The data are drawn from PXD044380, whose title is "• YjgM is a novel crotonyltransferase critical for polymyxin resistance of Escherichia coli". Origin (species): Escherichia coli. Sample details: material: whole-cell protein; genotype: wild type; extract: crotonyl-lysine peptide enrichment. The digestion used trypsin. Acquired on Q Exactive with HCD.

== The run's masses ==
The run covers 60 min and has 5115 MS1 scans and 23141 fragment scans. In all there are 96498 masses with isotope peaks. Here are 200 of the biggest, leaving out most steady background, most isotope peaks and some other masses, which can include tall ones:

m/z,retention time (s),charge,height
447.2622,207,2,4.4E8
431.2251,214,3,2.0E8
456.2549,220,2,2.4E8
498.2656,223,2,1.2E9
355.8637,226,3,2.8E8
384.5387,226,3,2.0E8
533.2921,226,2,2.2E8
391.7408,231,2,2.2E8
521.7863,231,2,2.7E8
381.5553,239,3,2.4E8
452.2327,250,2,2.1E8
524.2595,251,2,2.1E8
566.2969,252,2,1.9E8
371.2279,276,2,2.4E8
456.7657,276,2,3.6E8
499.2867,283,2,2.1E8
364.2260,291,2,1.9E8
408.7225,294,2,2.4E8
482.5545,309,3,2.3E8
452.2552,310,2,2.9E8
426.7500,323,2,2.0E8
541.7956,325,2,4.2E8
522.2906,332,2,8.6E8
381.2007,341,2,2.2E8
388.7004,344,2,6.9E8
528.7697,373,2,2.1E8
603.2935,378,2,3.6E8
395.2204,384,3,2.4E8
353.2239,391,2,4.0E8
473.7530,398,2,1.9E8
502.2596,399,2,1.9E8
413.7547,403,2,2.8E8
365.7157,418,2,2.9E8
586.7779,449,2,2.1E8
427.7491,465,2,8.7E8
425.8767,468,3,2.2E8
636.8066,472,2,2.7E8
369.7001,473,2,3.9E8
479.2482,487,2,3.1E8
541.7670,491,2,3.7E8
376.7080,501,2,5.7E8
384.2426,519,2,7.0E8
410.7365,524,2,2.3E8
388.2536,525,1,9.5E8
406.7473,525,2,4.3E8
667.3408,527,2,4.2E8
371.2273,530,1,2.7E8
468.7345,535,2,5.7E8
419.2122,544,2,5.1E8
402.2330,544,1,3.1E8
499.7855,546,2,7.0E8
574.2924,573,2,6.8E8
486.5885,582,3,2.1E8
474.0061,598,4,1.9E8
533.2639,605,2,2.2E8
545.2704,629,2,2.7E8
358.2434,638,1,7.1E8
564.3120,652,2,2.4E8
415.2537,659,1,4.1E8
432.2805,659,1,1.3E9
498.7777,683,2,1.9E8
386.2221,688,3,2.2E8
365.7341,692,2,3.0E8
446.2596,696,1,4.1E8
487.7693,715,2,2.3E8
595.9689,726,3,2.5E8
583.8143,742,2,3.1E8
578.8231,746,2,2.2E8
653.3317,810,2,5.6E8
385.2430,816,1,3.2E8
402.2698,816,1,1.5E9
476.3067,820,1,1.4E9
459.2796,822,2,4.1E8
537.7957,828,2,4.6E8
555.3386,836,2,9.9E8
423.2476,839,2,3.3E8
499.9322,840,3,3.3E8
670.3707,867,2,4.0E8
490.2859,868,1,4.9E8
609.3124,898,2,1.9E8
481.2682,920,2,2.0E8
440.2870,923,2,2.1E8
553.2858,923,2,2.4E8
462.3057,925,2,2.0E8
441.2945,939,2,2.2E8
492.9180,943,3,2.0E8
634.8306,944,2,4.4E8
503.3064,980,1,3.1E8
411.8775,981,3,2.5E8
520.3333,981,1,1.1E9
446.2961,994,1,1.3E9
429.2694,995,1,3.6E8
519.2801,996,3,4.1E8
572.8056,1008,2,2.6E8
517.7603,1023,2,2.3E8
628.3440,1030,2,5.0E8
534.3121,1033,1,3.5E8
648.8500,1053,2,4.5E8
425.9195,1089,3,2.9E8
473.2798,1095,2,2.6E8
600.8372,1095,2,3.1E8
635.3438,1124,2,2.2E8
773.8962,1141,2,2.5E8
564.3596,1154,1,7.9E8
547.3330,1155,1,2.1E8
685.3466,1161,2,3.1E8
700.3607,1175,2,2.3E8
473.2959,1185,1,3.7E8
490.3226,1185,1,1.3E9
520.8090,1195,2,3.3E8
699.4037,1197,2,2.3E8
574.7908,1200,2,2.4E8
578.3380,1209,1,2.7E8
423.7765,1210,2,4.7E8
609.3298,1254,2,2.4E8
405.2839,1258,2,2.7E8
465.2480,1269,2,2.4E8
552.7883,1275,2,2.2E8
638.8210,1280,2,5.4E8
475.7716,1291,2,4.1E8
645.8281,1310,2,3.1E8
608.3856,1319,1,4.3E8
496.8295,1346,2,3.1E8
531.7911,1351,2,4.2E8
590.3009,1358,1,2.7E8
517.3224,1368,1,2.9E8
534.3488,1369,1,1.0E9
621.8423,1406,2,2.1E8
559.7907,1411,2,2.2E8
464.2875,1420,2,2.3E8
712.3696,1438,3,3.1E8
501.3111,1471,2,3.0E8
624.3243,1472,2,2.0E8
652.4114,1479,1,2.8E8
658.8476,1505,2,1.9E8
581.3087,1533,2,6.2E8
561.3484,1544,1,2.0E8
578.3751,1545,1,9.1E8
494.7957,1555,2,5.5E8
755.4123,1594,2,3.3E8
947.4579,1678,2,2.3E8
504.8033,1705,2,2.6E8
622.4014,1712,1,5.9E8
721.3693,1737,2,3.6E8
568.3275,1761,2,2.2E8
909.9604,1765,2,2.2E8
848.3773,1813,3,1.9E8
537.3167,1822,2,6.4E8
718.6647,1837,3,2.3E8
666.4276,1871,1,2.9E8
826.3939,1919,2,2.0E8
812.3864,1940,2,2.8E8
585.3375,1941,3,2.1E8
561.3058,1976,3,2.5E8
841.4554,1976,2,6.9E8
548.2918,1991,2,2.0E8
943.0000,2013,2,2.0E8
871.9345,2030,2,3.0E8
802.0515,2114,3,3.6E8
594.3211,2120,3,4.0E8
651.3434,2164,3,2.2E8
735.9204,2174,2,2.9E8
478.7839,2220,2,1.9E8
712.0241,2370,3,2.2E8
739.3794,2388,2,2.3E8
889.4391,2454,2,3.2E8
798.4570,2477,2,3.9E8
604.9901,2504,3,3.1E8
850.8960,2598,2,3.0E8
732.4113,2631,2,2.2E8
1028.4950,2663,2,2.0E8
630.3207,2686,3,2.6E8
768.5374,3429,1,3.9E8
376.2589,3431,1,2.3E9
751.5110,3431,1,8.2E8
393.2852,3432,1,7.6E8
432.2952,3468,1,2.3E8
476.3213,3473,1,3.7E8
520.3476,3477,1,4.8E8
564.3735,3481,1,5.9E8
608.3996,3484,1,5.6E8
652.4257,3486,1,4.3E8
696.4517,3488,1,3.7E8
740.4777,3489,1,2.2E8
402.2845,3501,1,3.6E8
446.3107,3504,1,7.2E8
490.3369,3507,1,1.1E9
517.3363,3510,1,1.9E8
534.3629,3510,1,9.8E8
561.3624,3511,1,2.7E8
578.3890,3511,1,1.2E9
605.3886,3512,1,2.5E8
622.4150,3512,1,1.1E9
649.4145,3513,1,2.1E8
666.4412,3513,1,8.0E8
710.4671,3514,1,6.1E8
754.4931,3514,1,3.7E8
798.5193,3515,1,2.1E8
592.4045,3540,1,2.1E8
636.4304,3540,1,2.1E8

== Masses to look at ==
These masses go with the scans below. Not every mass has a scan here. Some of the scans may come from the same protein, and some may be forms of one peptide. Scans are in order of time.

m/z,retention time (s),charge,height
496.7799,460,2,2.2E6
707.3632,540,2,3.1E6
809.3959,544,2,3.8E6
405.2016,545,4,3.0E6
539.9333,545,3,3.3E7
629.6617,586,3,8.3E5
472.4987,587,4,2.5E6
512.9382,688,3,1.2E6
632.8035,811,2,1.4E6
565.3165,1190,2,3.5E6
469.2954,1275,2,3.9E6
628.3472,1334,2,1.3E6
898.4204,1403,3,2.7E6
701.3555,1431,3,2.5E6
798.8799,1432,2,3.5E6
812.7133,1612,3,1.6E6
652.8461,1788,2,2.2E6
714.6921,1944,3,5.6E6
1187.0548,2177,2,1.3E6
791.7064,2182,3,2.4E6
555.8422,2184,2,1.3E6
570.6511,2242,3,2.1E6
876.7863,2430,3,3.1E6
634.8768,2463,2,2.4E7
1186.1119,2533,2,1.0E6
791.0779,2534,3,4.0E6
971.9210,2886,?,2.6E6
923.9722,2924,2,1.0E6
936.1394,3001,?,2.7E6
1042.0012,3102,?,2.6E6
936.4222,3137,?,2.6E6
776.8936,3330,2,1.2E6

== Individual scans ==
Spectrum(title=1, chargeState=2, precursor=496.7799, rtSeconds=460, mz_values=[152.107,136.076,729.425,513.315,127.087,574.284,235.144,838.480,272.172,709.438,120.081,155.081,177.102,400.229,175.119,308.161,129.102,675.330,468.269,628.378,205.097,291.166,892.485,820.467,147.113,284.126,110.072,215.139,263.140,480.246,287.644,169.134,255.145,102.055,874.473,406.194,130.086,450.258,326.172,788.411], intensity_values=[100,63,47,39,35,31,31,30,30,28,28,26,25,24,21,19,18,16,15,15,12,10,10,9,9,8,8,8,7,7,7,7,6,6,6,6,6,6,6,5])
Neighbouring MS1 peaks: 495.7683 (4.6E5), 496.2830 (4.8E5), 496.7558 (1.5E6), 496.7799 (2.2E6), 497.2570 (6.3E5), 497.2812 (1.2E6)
Assigned peaks: 175.119 y1, 272.172 y2, 400.229 y3, 513.315 y4, 709.438 y5, 838.480 y6, 468.269 y7^2, 155.081 b2, 284.126 b3, 480.246 b4, 255.145 y2-NH3, 820.467 y6-H2O, 127.087 a2, 102.055 immonium E
Top hit: GPEK[Crotonyl]IQPR
How sure: confident
From: Lipid A biosynthesis myristoyltransferase (lpxM, P24205)

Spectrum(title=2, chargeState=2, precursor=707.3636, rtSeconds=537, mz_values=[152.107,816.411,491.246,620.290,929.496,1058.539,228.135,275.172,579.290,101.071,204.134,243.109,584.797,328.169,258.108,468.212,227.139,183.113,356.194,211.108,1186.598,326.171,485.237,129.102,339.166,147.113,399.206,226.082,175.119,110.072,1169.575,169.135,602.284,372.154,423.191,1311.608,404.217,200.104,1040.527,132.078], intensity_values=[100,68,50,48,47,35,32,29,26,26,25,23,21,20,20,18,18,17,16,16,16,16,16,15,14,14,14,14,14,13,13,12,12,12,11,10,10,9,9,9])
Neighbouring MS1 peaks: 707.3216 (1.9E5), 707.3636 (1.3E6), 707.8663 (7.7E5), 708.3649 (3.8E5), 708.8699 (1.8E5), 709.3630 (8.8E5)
Assigned peaks: 147.113 y1, 204.134 y2, 275.172 y3, 404.217 y4, 491.246 y5, 620.290 y6, 816.411 y7, 929.496 y8, 1058.539 y9, 1186.598 y10, 228.135 b2, 356.194 b3, 485.237 b4, 129.102 y1-H2O, 602.284 y6-H2O, 1040.527 y9-H2O, 1169.575 y10-NH3, 584.797 y10-H2O^2, 211.108 b2-NH3, 339.166 b3-NH3, 468.212 b4-NH3, 243.109 int(NQ), 258.108 int(QE), 326.171 int(K[Crotonyl]E), 372.154 int(NQE), 101.071 immonium Q
Top hit: LNQEIK[Crotonyl]ESEAGK
How sure: confident
From: Ribonuclease I (rna, P21338)

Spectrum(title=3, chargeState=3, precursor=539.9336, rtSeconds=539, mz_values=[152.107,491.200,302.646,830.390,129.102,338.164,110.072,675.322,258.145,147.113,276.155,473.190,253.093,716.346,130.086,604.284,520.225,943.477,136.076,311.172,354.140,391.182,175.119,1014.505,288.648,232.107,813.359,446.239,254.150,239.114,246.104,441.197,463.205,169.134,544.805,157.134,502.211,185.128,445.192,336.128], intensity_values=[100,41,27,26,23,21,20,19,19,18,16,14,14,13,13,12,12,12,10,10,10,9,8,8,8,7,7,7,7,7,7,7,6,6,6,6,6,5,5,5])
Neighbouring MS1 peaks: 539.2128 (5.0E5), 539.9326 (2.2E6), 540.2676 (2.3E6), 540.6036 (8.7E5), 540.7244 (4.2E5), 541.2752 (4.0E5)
Assigned peaks: 147.113 y1, 276.155 y2, 391.182 y3, 520.225 y4, 716.346 y5, 830.390 y6, 943.477 y7, 1014.505 y8, 253.093 b2, 354.140 b3, 491.200 b4, 246.104 b4^2, 604.284 b5, 302.646 b5^2, 675.322 b6, 338.164 b6^2, 129.102 y1-H2O, 130.086 y1-NH3, 258.145 y2-H2O, 502.211 y4-H2O, 813.359 y6-NH3, 336.128 b3-H2O, 473.190 b4-H2O, 463.205 a4, 157.134 int(LA-CO), 185.128 int(LA), 239.114 int(HT), 311.172 int(NK[Crotonyl]), 441.197 int(K[Crotonyl]ED), 110.072 immonium H
Top hit: DHTHLALNK[Crotonyl]EDEK
How sure: confident
From: Respiratory nitrate reductase 1 alpha chain (narG, P09152)

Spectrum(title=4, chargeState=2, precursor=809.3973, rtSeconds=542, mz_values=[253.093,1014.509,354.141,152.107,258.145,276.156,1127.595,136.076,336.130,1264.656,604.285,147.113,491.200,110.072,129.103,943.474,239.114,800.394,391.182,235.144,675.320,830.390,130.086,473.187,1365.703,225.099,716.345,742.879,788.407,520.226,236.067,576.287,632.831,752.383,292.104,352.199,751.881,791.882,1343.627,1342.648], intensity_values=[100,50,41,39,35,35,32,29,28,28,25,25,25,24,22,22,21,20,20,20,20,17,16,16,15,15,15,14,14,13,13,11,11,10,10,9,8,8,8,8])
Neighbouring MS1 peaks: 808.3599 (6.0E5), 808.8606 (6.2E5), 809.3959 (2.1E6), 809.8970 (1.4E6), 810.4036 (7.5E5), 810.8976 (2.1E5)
The same neutral mass as scan 3, at another charge and at about the same time. The peaks in common include that scan's y1, y2, y3, y4, y5, y6, y7 and y8.
Assigned peaks: 147.113 y1, 276.156 y2, 391.182 y3, 520.226 y4, 716.345 y5, 830.390 y6, 943.474 y7, 1014.509 y8, 1127.595 y9, 1264.656 y10, 632.831 y10^2, 1365.703 y11, 751.881 y12^2, 253.093 b2, 354.141 b3, 491.200 b4, 604.285 b5, 675.320 b6, 788.407 b7, 1342.648 b11, 129.103 y1-H2O, 130.086 y1-NH3, 258.145 y2-H2O, 742.879 y12-H2O^2, 336.130 b3-H2O, 473.187 b4-H2O, 225.099 a2, 576.287 a5, 800.394 p-H2O^2, 239.114 int(HT), 352.199 int(THL), 110.072 immonium H, 752.383 y12^2 M+1
Top hit: DHTHLALNK[Crotonyl]EDEK
How sure: confident
From: Respiratory nitrate reductase 1 alpha chain (narG, P09152)

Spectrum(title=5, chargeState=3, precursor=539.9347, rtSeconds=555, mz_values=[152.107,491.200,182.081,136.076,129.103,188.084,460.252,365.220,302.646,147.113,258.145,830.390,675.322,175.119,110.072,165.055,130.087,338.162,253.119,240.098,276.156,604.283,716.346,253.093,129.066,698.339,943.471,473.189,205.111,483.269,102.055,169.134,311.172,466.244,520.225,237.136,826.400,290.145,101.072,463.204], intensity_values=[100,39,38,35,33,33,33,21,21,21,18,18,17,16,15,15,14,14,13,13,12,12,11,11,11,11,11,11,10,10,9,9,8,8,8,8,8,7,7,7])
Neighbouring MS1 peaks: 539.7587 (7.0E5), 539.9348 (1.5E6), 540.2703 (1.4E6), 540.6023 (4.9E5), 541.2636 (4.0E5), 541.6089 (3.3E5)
Same neutral mass as scan 4, in a different charge state and at about the same time. Recurring here: scan 4's b5, b6, y1, y2, y4, y5, y6 and y7.
Assigned peaks: 147.113 y1, 276.156 y2, 520.225 y4, 716.346 y5, 830.390 y6, 943.471 y7, 253.093 b2, 491.200 b4, 604.283 b5, 302.646 b5^2, 675.322 b6, 338.162 b6^2, 129.103 y1-H2O, 130.087 y1-NH3, 258.145 y2-H2O, 698.339 y5-H2O, 473.189 b4-H2O, 463.204 a4, 102.055 immonium E, 110.072 immonium H
Top hit: DHTHLALNK[Crotonyl]EDEK
How sure: confident
From: Respiratory nitrate reductase 1 alpha chain (narG, P09152)

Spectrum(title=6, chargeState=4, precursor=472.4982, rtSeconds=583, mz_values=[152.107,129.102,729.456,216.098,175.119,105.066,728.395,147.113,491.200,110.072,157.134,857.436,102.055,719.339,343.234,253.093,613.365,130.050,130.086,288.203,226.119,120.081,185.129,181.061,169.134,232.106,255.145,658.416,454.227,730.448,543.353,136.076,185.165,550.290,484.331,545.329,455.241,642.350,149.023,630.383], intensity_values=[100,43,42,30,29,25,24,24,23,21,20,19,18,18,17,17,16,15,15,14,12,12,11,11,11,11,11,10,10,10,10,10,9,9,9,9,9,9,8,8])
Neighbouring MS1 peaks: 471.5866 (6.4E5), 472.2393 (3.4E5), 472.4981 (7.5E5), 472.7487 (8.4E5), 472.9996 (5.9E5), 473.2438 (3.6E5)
Assigned peaks: 175.119 y1, 288.203 y2, 613.365 y4, 728.395 y5, 857.436 y6, 550.290 y8^2, 642.350 y10^2, 253.093 b2, 491.200 b4, 102.055 immonium E, 110.072 immonium H
Top hit: DHTHLALNKEDEK[Crotonyl]IR
How sure: confident
From: Respiratory nitrate reductase 1 alpha chain (narG, P09152)

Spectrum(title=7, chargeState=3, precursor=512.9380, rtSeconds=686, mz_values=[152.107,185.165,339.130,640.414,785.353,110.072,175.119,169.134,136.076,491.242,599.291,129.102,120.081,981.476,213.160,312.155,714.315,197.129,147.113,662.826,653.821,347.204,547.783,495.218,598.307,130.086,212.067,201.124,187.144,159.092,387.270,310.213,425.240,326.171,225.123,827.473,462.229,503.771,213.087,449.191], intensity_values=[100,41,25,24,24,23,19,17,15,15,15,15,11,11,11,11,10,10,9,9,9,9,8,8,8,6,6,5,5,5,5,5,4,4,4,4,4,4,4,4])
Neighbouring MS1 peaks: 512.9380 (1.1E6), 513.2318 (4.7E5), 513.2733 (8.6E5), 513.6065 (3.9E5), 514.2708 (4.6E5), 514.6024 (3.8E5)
Assigned peaks: 175.119 y1, 347.204 y3, 462.229 y4, 599.291 y5, 714.315 y6, 785.353 y7, 981.476 y8, 491.242 y8^2, 547.783 y9^2, 598.307 y10^2, 662.826 y11^2, 213.160 b2, 653.821 y11-H2O^2, 425.240 b4-H2O, 185.165 a2, 310.213 int(LK[Crotonyl]), 110.072 immonium H
Top hit: LVETLK[Crotonyl]ADHDATR
How sure: confident
From: 2',3'-cyclic-nucleotide 2'-phosphodiesterase/3'-nucleotidase (cpdB, P08331)

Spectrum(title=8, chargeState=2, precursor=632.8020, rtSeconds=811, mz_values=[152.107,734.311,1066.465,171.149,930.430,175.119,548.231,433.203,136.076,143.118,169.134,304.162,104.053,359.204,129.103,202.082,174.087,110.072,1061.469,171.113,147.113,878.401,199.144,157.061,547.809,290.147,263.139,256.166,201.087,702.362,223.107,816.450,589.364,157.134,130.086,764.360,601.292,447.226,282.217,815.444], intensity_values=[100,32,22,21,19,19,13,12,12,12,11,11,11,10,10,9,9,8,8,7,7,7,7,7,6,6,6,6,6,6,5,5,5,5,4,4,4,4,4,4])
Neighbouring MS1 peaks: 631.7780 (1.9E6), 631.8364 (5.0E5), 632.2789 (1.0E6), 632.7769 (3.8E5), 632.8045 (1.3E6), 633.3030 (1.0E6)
Assigned peaks: 175.119 y1, 290.147 y2, 601.292 y4, 764.360 y5, 878.401 y6, 1066.465 y8, 199.144 b2, 256.166 b3, 171.149 a2, 104.053 immonium M, 136.076 immonium Y
Top hit: VVGMNYK[Crotonyl]DDR
How sure: confident
From: Thiol:disulfide interchange protein DsbE (dsbE, P0AA87)

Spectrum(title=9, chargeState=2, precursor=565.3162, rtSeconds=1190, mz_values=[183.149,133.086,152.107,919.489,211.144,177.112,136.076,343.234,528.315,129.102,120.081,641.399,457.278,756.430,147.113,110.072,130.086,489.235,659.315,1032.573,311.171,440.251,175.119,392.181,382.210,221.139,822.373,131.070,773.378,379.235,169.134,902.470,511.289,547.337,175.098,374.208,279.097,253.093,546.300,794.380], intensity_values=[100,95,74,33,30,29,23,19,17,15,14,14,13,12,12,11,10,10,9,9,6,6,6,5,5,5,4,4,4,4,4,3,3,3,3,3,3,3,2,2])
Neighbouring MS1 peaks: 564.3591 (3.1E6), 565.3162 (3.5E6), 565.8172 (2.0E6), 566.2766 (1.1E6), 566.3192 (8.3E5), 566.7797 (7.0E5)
Assigned peaks: 147.113 y1, 343.234 y2, 457.278 y3, 528.315 y4, 641.399 y5, 756.430 y6, 919.489 y7, 1032.573 y8, 211.144 b2, 374.208 b3, 489.235 b4, 129.102 y1-H2O, 130.086 y1-NH3, 440.251 y3-NH3, 511.289 y4-NH3, 902.470 y7-NH3, 183.149 a2, 279.097 int(YD), 311.171 int(NK[Crotonyl]), 382.210 int(ANK[Crotonyl]), 392.181 int(IYD), 136.076 immonium Y
Top hit: PIYDIANK[Crotonyl]K
How sure: fairly confident
From: 2',3'-cyclic-nucleotide 2'-phosphodiesterase/3'-nucleotidase (cpdB, P08331)

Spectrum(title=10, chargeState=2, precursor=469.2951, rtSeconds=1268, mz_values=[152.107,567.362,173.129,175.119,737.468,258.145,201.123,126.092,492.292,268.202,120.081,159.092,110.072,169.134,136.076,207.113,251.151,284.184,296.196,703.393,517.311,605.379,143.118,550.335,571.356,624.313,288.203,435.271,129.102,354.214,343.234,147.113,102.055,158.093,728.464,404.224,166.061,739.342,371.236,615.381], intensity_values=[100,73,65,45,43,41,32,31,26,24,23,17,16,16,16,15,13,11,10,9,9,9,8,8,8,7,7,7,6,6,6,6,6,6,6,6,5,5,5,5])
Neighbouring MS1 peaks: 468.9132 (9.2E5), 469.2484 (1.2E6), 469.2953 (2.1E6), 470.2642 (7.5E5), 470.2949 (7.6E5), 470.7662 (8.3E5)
Assigned peaks: 175.119 y1, 371.236 y2, 567.362 y4, 284.184 y4^2, 737.468 y6, 201.123 b2, 258.145 b3, 158.093 y1-NH3, 354.214 y2-NH3, 550.335 y4-NH3, 173.129 a2, 268.202 int(VK[Crotonyl]-CO), 296.196 int(VK[Crotonyl])
Top hit: SLGLPVK[Crotonyl]R
How sure: confident
From: Threonine synthase (thrC, P00934)

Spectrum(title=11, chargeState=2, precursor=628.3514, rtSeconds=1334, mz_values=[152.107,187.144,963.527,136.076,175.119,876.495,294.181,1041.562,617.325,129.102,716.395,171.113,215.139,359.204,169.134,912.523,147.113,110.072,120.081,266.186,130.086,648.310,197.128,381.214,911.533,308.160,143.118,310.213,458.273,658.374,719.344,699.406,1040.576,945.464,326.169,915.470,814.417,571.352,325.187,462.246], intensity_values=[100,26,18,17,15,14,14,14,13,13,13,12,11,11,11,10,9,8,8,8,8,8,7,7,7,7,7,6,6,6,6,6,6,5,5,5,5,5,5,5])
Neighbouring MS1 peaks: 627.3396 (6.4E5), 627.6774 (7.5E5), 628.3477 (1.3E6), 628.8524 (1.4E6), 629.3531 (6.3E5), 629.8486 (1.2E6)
Assigned peaks: 175.119 y1, 617.325 y5, 716.395 y6, 912.523 y7, 1041.562 y8, 215.139 b2, 197.128 b2-H2O, 326.169 b3-H2O, 187.144 a2
Top hit: TLEK[Crotonyl]VAEIER
How sure: confident
From: HTH-type transcriptional regulator CueR (cueR, Q8XD09)

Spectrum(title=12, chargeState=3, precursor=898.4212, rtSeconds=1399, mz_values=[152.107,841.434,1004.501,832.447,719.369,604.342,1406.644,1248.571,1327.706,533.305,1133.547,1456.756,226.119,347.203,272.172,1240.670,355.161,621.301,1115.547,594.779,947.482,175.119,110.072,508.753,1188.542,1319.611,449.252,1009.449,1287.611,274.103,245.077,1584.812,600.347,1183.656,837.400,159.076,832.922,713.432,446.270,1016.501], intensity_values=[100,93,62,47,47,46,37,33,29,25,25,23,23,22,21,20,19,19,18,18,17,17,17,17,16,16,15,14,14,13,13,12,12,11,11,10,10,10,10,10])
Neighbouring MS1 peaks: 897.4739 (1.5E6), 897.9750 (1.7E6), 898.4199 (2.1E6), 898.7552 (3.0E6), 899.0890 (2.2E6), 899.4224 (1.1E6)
Assigned peaks: 175.119 y1, 347.203 y3, 446.270 y4, 533.305 y5, 604.342 y6, 719.369 y7, 832.447 y8, 947.482 y9, 1004.501 y10, 1133.547 y11, 1248.571 y12, 1319.611 y13, 1406.644 y14, 621.301 b6, 1188.542 b11, 594.779 b11^2, 1287.611 b12, 159.076 int(SA), 245.077 int(DE), 274.103 int(SAD), 449.252 int(PTLH), 110.072 immonium H
Top hit: GDPTLHPGGC[Carbamidomethyl]K[Crotonyl]VSADEGDLDASVATR
How sure: confident
From: Flagellar assembly protein FliH (fliH, P31068)

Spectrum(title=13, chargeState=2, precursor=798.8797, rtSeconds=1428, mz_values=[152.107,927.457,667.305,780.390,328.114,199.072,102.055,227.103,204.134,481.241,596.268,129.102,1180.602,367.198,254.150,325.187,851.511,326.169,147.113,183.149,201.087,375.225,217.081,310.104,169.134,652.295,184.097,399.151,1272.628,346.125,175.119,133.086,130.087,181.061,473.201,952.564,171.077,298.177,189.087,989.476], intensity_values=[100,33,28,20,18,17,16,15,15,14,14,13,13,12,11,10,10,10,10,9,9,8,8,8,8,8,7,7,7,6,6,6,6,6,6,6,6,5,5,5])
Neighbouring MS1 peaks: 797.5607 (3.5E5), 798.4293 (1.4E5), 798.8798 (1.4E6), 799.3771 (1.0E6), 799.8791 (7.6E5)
Assigned peaks: 147.113 y1, 204.134 y2, 367.198 y3, 481.241 y4, 596.268 y5, 667.305 y6, 780.390 y7, 927.457 y8, 1180.602 y10, 217.081 b2, 346.125 b3, 129.102 y1-H2O, 130.087 y1-NH3, 199.072 b2-H2O, 328.114 b3-H2O, 399.151 b4-H2O, 652.295 b6-H2O, 102.055 a1, 189.087 a2, 201.087 int(EA), 254.150 int(GK[Crotonyl]), 325.187 int(AGK[Crotonyl])
Top hit: ESEAGK[Crotonyl]FLADNYGK
How sure: confident
From: Ribonuclease I (rna, P21338)

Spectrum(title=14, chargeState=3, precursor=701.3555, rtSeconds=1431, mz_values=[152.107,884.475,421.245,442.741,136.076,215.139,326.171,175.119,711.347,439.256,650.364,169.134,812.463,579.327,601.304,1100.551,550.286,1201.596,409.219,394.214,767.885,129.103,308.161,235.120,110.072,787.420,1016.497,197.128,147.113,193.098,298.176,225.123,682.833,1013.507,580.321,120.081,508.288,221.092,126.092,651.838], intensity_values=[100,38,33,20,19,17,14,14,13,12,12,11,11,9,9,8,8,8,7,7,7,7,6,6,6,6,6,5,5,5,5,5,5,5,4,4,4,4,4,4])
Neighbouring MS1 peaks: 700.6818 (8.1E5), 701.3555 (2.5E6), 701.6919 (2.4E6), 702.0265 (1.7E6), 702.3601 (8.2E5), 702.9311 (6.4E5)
Assigned peaks: 175.119 y1, 409.219 y3, 508.288 y4, 579.327 y5, 650.364 y6, 787.420 y7, 394.214 y7^2, 884.475 y8, 442.741 y8^2, 1100.551 y10, 1201.596 y11, 601.304 y11^2, 682.833 y12^2, 711.347 y13^2, 767.885 y14^2, 439.256 b3, 225.123 b2-H2O, 421.245 b3-H2O, 550.286 b4-H2O, 215.139 a2, 193.098 int(GY-CO), 221.092 int(GY), 235.120 int(PH), 298.176 int(K[Crotonyl]E-CO), 308.161 int(K[Crotonyl]E-H2O), 326.171 int(K[Crotonyl]E), 110.072 immonium H, 136.076 immonium Y
Top hit: ELK[Crotonyl]ELGYTSEPHAAVAYR
How sure: confident
From: Threonine synthase (thrC, P00934)

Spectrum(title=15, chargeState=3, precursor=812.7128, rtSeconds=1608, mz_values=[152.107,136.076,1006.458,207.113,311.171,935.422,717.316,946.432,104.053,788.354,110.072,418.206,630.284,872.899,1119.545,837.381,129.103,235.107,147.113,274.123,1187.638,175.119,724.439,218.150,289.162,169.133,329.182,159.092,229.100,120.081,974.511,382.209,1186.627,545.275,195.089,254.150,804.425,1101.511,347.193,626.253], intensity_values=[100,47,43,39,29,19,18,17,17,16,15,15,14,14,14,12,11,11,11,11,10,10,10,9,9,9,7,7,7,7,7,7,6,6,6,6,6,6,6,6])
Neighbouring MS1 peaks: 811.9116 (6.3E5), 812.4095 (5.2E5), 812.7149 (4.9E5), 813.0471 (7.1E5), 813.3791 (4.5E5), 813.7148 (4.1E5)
Assigned peaks: 175.119 y1, 289.162 y2, 418.206 y3, 630.284 y5, 717.316 y6, 788.354 y7, 935.422 y8, 1006.458 y9, 1119.545 y10, 837.381 y16^2, 872.899 y17^2, 946.432 y18^2, 1101.511 y21^2, 235.107 b2, 545.275 b5, 207.113 a2, 254.150 int(GK[Crotonyl]), 311.171 int(GGK[Crotonyl]), 110.072 immonium H, 120.081 immonium F, 136.076 immonium Y
Top hit: AYGGK[Crotonyl]FAGTGDSHIAFASPDENR
How sure: confident
From: 2',3'-cyclic-nucleotide 2'-phosphodiesterase/3'-nucleotidase (cpdB, P08331)

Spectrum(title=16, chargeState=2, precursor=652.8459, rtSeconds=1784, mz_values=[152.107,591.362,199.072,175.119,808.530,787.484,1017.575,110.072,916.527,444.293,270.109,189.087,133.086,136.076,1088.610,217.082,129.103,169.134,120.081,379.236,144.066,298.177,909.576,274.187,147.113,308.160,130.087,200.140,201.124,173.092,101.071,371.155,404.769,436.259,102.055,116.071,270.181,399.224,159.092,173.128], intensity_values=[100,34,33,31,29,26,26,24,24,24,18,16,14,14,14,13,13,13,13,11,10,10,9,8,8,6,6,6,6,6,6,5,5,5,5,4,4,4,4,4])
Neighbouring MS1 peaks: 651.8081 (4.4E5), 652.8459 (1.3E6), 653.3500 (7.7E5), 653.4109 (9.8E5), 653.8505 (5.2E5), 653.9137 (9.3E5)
Assigned peaks: 175.119 y1, 274.187 y2, 444.293 y4, 591.362 y5, 787.484 y6, 916.527 y7, 1017.575 y8, 1088.610 y9, 217.082 b2, 199.072 b2-H2O, 270.109 b3-H2O, 371.155 b4-H2O, 189.087 a2, 173.092 int(TA), 270.181 int(GLV), 102.055 immonium E, 120.081 immonium F
Top hit: DTATEK[Crotonyl]FGLVR
How sure: confident
From: 2',3'-cyclic-nucleotide 2'-phosphodiesterase/3'-nucleotidase (cpdB, P08331)

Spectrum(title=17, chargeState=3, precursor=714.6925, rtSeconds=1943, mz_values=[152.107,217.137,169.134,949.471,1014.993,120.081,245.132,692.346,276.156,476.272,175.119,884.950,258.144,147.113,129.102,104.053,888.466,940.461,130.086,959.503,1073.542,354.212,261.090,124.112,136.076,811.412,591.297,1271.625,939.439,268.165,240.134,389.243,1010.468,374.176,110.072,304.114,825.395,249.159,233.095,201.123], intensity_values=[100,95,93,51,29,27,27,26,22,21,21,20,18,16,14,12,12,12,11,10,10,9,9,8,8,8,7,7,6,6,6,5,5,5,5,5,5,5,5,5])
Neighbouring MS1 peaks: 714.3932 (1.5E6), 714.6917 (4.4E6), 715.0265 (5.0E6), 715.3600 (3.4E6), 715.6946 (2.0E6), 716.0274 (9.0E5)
Assigned peaks: 147.113 y1, 276.156 y2, 476.272 y4, 825.395 b6, 939.439 b7, 129.102 y1-H2O, 130.086 y1-NH3, 258.144 y2-H2O, 104.053 immonium M, 120.081 immonium F
Top hit: KDFFTWNM[Oxidation]DGVLK[Crotonyl]TVEK
How sure: fairly confident
From: Macrolide export ATP-binding/permease protein MacB (macB, Q8XED0)

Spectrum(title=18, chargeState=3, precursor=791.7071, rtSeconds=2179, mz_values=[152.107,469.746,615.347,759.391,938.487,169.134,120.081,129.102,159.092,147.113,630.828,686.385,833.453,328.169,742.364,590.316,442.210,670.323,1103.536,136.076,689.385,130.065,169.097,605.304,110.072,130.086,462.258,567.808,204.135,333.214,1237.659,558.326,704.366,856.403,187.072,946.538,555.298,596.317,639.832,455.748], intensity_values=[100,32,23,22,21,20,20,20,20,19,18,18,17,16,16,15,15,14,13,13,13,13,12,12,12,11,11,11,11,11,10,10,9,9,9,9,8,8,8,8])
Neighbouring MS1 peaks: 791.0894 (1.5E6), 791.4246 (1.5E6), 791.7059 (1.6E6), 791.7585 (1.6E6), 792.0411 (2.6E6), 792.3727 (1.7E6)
Assigned peaks: 147.113 y1, 333.214 y3, 462.258 y4, 590.316 y5, 689.385 y6, 1103.536 y10, 328.169 b2, 442.210 b3, 555.298 b4, 670.323 b5, 856.403 b6, 129.102 y1-H2O, 130.086 y1-NH3, 159.092 immonium W
Top hit: MK[Crotonyl]NIDWLDGEGNDQVQESVK
How sure: confident
From: Respiratory nitrate reductase 1 alpha chain (narG, P09152)

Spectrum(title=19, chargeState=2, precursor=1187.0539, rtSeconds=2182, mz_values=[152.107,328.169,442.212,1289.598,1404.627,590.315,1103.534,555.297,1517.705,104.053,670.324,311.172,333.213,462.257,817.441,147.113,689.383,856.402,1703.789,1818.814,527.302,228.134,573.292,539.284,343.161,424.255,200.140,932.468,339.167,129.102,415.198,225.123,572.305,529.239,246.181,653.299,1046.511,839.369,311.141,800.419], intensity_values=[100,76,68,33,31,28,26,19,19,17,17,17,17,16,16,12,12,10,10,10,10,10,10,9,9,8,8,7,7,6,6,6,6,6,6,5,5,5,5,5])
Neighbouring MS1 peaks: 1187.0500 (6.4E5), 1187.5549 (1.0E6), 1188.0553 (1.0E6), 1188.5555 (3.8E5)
The same neutral mass as scan 18, at another charge and at about the same time. The peaks in common include scan 18's b5, b6, y1, y3, y4, y5, y6 and y10.
Assigned peaks: 147.113 y1, 246.181 y2, 333.213 y3, 462.257 y4, 590.315 y5, 689.383 y6, 817.441 y7, 932.468 y8, 1046.511 y9, 1103.534 y10, 1289.598 y12, 1404.627 y13, 1517.705 y14, 1703.789 y15, 1818.814 y16, 328.169 b2, 442.212 b3, 555.297 b4, 670.324 b5, 856.402 b6, 129.102 y1-H2O, 572.305 y5-H2O, 573.292 y5-NH3, 800.419 y7-NH3, 311.141 b2-NH3, 653.299 b5-NH3, 839.369 b6-NH3, 527.302 a4, 200.140 int(NI-CO), 228.134 int(NI), 311.172 int(K[Crotonyl]N), 343.161 int(NID), 415.198 int(IDW), 424.255 int(K[Crotonyl]NI), 529.239 int(NIDW), 539.284 int(K[Crotonyl]NID), 104.053 immonium M
Top hit: MK[Crotonyl]NIDWLDGEGNDQVQESVK
How sure: confident
From: Respiratory nitrate reductase 1 alpha chain (narG, P09152)

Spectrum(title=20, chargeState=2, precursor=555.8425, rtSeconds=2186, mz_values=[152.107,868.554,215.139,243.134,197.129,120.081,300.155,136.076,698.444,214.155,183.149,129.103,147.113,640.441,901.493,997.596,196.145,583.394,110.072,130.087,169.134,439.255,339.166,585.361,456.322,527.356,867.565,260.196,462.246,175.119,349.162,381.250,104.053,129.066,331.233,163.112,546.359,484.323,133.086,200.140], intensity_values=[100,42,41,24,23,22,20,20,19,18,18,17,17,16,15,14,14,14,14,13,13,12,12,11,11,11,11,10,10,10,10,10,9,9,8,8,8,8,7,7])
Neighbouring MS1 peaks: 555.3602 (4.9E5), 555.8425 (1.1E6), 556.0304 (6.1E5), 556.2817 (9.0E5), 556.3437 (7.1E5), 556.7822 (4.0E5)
Assigned peaks: 147.113 y1, 260.196 y2, 456.322 y3, 585.361 y4, 698.444 y5, 868.554 y7, 997.596 y8, 243.134 b2, 300.155 b3, 129.103 y1-H2O, 130.087 y1-NH3, 215.139 a2, 439.255 int(LEK[Crotonyl])
Top hit: IEGILEK[Crotonyl]LK
How sure: confident
From: UPF0301 protein YqgE (yqgE, Q8XCW1)

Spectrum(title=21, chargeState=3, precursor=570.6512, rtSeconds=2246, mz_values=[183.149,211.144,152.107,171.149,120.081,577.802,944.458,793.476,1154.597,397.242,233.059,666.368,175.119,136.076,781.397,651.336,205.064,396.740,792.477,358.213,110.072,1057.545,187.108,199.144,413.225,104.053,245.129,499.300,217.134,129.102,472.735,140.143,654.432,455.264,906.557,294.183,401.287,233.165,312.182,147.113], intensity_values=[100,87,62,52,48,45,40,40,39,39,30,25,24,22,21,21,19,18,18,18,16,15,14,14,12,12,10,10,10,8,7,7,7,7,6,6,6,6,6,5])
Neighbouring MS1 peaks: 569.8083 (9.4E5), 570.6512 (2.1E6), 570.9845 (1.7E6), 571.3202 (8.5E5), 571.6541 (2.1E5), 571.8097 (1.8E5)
Assigned peaks: 175.119 y1, 413.225 y3, 666.368 y5, 781.397 y6, 944.458 y7, 472.735 y7^2, 1057.545 y8, 1154.597 y9, 577.802 y9^2, 651.336 y10^2, 199.144 b2, 171.149 a2, 183.149 int(PL-CO), 211.144 int(PL), 217.134 int(FP-CO), 245.129 int(FP), 358.213 int(PLF), 455.264 int(PLFP), 110.072 immonium H, 120.081 immonium F, 136.076 immonium Y
Top hit: VVPLFPIYDGK[Crotonyl]THR
How sure: confident
From: Lipid A biosynthesis myristoyltransferase (lpxM, P24205)

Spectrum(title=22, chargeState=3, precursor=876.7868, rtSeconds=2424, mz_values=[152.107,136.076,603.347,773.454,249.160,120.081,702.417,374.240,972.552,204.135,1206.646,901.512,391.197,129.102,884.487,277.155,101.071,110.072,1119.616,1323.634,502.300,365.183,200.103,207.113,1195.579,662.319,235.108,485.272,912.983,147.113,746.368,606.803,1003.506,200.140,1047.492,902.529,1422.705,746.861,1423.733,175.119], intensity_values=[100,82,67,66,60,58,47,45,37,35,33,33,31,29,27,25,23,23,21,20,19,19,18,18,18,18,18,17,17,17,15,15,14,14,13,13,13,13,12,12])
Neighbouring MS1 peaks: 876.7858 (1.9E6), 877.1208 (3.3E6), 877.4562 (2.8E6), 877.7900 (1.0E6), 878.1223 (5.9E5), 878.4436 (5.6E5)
Assigned peaks: 147.113 y1, 204.135 y2, 374.240 y4, 502.300 y5, 603.347 y6, 702.417 y7, 773.454 y8, 901.512 y9, 972.552 y10, 1119.616 y11, 1206.646 y12, 277.155 b2, 391.197 b3, 1195.579 b9, 1323.634 b10, 662.319 b10^2, 1422.705 b11, 129.102 y1-H2O, 485.272 y5-NH3, 884.487 y9-NH3, 746.368 b12-H2O^2, 746.861 b12-NH3^2, 249.160 a2, 200.103 int(AQ), 207.113 int(SF-CO), 235.108 int(SF), 101.071 immonium Q, 110.072 immonium H, 120.081 immonium F, 136.076 immonium Y
Top hit: LYNLK[Crotonyl]DHNEQVSFAQAVTQGLGK
How sure: confident
From: Threonine synthase (thrC, P00934)

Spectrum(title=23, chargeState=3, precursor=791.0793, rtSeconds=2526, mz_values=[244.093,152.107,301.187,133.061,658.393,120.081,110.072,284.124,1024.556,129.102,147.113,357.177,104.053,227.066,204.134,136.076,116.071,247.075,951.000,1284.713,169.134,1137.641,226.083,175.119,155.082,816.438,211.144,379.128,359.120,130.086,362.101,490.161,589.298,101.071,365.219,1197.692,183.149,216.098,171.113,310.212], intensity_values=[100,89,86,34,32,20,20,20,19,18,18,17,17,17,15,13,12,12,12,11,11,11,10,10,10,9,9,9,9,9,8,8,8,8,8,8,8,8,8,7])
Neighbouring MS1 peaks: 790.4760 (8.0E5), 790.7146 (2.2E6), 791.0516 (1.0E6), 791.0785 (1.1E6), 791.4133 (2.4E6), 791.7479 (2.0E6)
Assigned peaks: 147.113 y1, 658.393 y5, 1024.556 y9, 1137.641 y10, 1284.713 y11, 951.000 y17^2, 244.093 b2, 357.177 b3, 129.102 y1-H2O, 130.086 y1-NH3, 226.083 b2-H2O, 227.066 b2-NH3, 216.098 a2, 155.082 int(PG), 171.113 int(GL), 284.124 int(PGE), 365.219 int(PAK[Crotonyl]), 101.071 immonium Q, 110.072 immonium H, 120.081 immonium F, 136.076 immonium Y
Top hit: DQLNPGEYGLFLGTAHPAK[Crotonyl]FK
How sure: fairly confident
From: Threonine synthase (thrC, P00934)

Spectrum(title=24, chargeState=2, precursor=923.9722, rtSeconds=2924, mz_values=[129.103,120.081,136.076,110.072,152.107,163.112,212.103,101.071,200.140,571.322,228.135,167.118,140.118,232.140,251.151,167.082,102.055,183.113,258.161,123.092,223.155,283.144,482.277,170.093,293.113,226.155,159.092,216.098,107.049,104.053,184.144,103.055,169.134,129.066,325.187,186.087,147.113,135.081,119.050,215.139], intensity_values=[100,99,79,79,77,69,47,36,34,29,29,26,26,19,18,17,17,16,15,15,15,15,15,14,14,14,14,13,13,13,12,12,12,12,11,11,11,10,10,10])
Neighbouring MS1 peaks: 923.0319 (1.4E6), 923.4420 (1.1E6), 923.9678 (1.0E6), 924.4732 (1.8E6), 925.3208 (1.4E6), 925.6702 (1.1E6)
Assigned peaks: nothing assigned
Top hit: no reliable match

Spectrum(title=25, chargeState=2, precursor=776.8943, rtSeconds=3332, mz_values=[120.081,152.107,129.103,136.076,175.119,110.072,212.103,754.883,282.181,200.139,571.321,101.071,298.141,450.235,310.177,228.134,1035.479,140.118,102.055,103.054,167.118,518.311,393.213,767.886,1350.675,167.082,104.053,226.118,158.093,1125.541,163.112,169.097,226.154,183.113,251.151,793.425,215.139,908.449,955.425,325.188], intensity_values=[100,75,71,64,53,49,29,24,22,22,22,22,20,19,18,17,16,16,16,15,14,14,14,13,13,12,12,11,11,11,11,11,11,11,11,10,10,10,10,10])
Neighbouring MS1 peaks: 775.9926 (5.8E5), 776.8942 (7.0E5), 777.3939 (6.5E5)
Assigned peaks: nothing assigned
Top hit: unassigned

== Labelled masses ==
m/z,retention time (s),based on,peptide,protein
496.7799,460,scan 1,GPEK[Crotonyl]IQPR,lpxM
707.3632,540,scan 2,LNQEIK[Crotonyl]ESEAGK,rna
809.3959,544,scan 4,DHTHLALNK[Crotonyl]EDEK,narG
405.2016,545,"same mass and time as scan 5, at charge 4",DHTHLALNK[Crotonyl]EDEK,narG
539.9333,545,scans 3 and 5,DHTHLALNK[Crotonyl]EDEK,narG
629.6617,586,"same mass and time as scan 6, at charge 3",DHTHLALNKEDEK[Crotonyl]IR,narG
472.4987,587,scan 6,DHTHLALNKEDEK[Crotonyl]IR,narG
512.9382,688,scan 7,LVETLK[Crotonyl]ADHDATR,cpdB
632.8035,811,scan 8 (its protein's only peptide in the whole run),VVGMNYK[Crotonyl]DDR,dsbE (rests on one peptide)
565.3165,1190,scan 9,PIYDIANK[Crotonyl]K,cpdB
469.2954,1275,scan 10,SLGLPVK[Crotonyl]R,thrC
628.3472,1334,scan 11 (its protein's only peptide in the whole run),TLEK[Crotonyl]VAEIER,cueR (rests on one peptide)
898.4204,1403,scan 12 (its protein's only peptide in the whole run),GDPTLHPGGC[Carbamidomethyl]K[Crotonyl]VSADEGDLDASVATR,fliH (rests on one peptide)
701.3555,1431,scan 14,ELK[Crotonyl]ELGYTSEPHAAVAYR,thrC
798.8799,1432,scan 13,ESEAGK[Crotonyl]FLADNYGK,rna
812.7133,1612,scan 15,AYGGK[Crotonyl]FAGTGDSHIAFASPDENR,cpdB
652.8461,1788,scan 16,DTATEK[Crotonyl]FGLVR,cpdB
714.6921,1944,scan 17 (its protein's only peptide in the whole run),KDFFTWNM[Oxidation]DGVLK[Crotonyl]TVEK,macB (rests on one peptide)
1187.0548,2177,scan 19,MK[Crotonyl]NIDWLDGEGNDQVQESVK,narG
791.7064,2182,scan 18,MK[Crotonyl]NIDWLDGEGNDQVQESVK,narG
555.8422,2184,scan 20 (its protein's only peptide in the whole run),IEGILEK[Crotonyl]LK,yqgE (rests on one peptide)
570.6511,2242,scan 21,VVPLFPIYDGK[Crotonyl]THR,lpxM
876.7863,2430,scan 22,LYNLK[Crotonyl]DHNEQVSFAQAVTQGLGK,thrC
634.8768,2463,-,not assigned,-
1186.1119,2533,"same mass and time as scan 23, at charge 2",DQLNPGEYGLFLGTAHPAK[Crotonyl]FK,thrC
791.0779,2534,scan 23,DQLNPGEYGLFLGTAHPAK[Crotonyl]FK,thrC
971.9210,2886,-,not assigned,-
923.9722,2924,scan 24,not assigned,-
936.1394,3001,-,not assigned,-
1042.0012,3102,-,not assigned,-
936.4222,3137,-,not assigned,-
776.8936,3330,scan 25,not assigned,-

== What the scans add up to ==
- Scans 1 and 21: 2 peptides of Lipid A biosynthesis myristoyltransferase (lpxM, P24205). These scans cover residues 107-114 and 244-257 of its 323 residues.
- Scans 2 and 13: 2 peptides of Ribonuclease I (rna, P21338). These scans cover residues 174-193 of its 268 residues.
- Scans 3, 4, 5, 6, 18 and 19: 3 peptides of Respiratory nitrate reductase 1 alpha chain (narG, P09152). These scans cover residues 982-996 and 1228-1247 of its 1247 residues.
- Scans 7, 9, 15 and 16: 4 peptides of 2',3'-cyclic-nucleotide 2'-phosphodiesterase/3'-nucleotidase (cpdB, P08331). These scans cover residues 44-54, 320-328, 337-349 and 546-568 of its 647 residues.
- Scans 10, 14, 22 and 23: 4 peptides of Threonine synthase (thrC, P00934). These scans cover residues 3-25, 261-268, 342-359 and 363-383 of its 428 residues.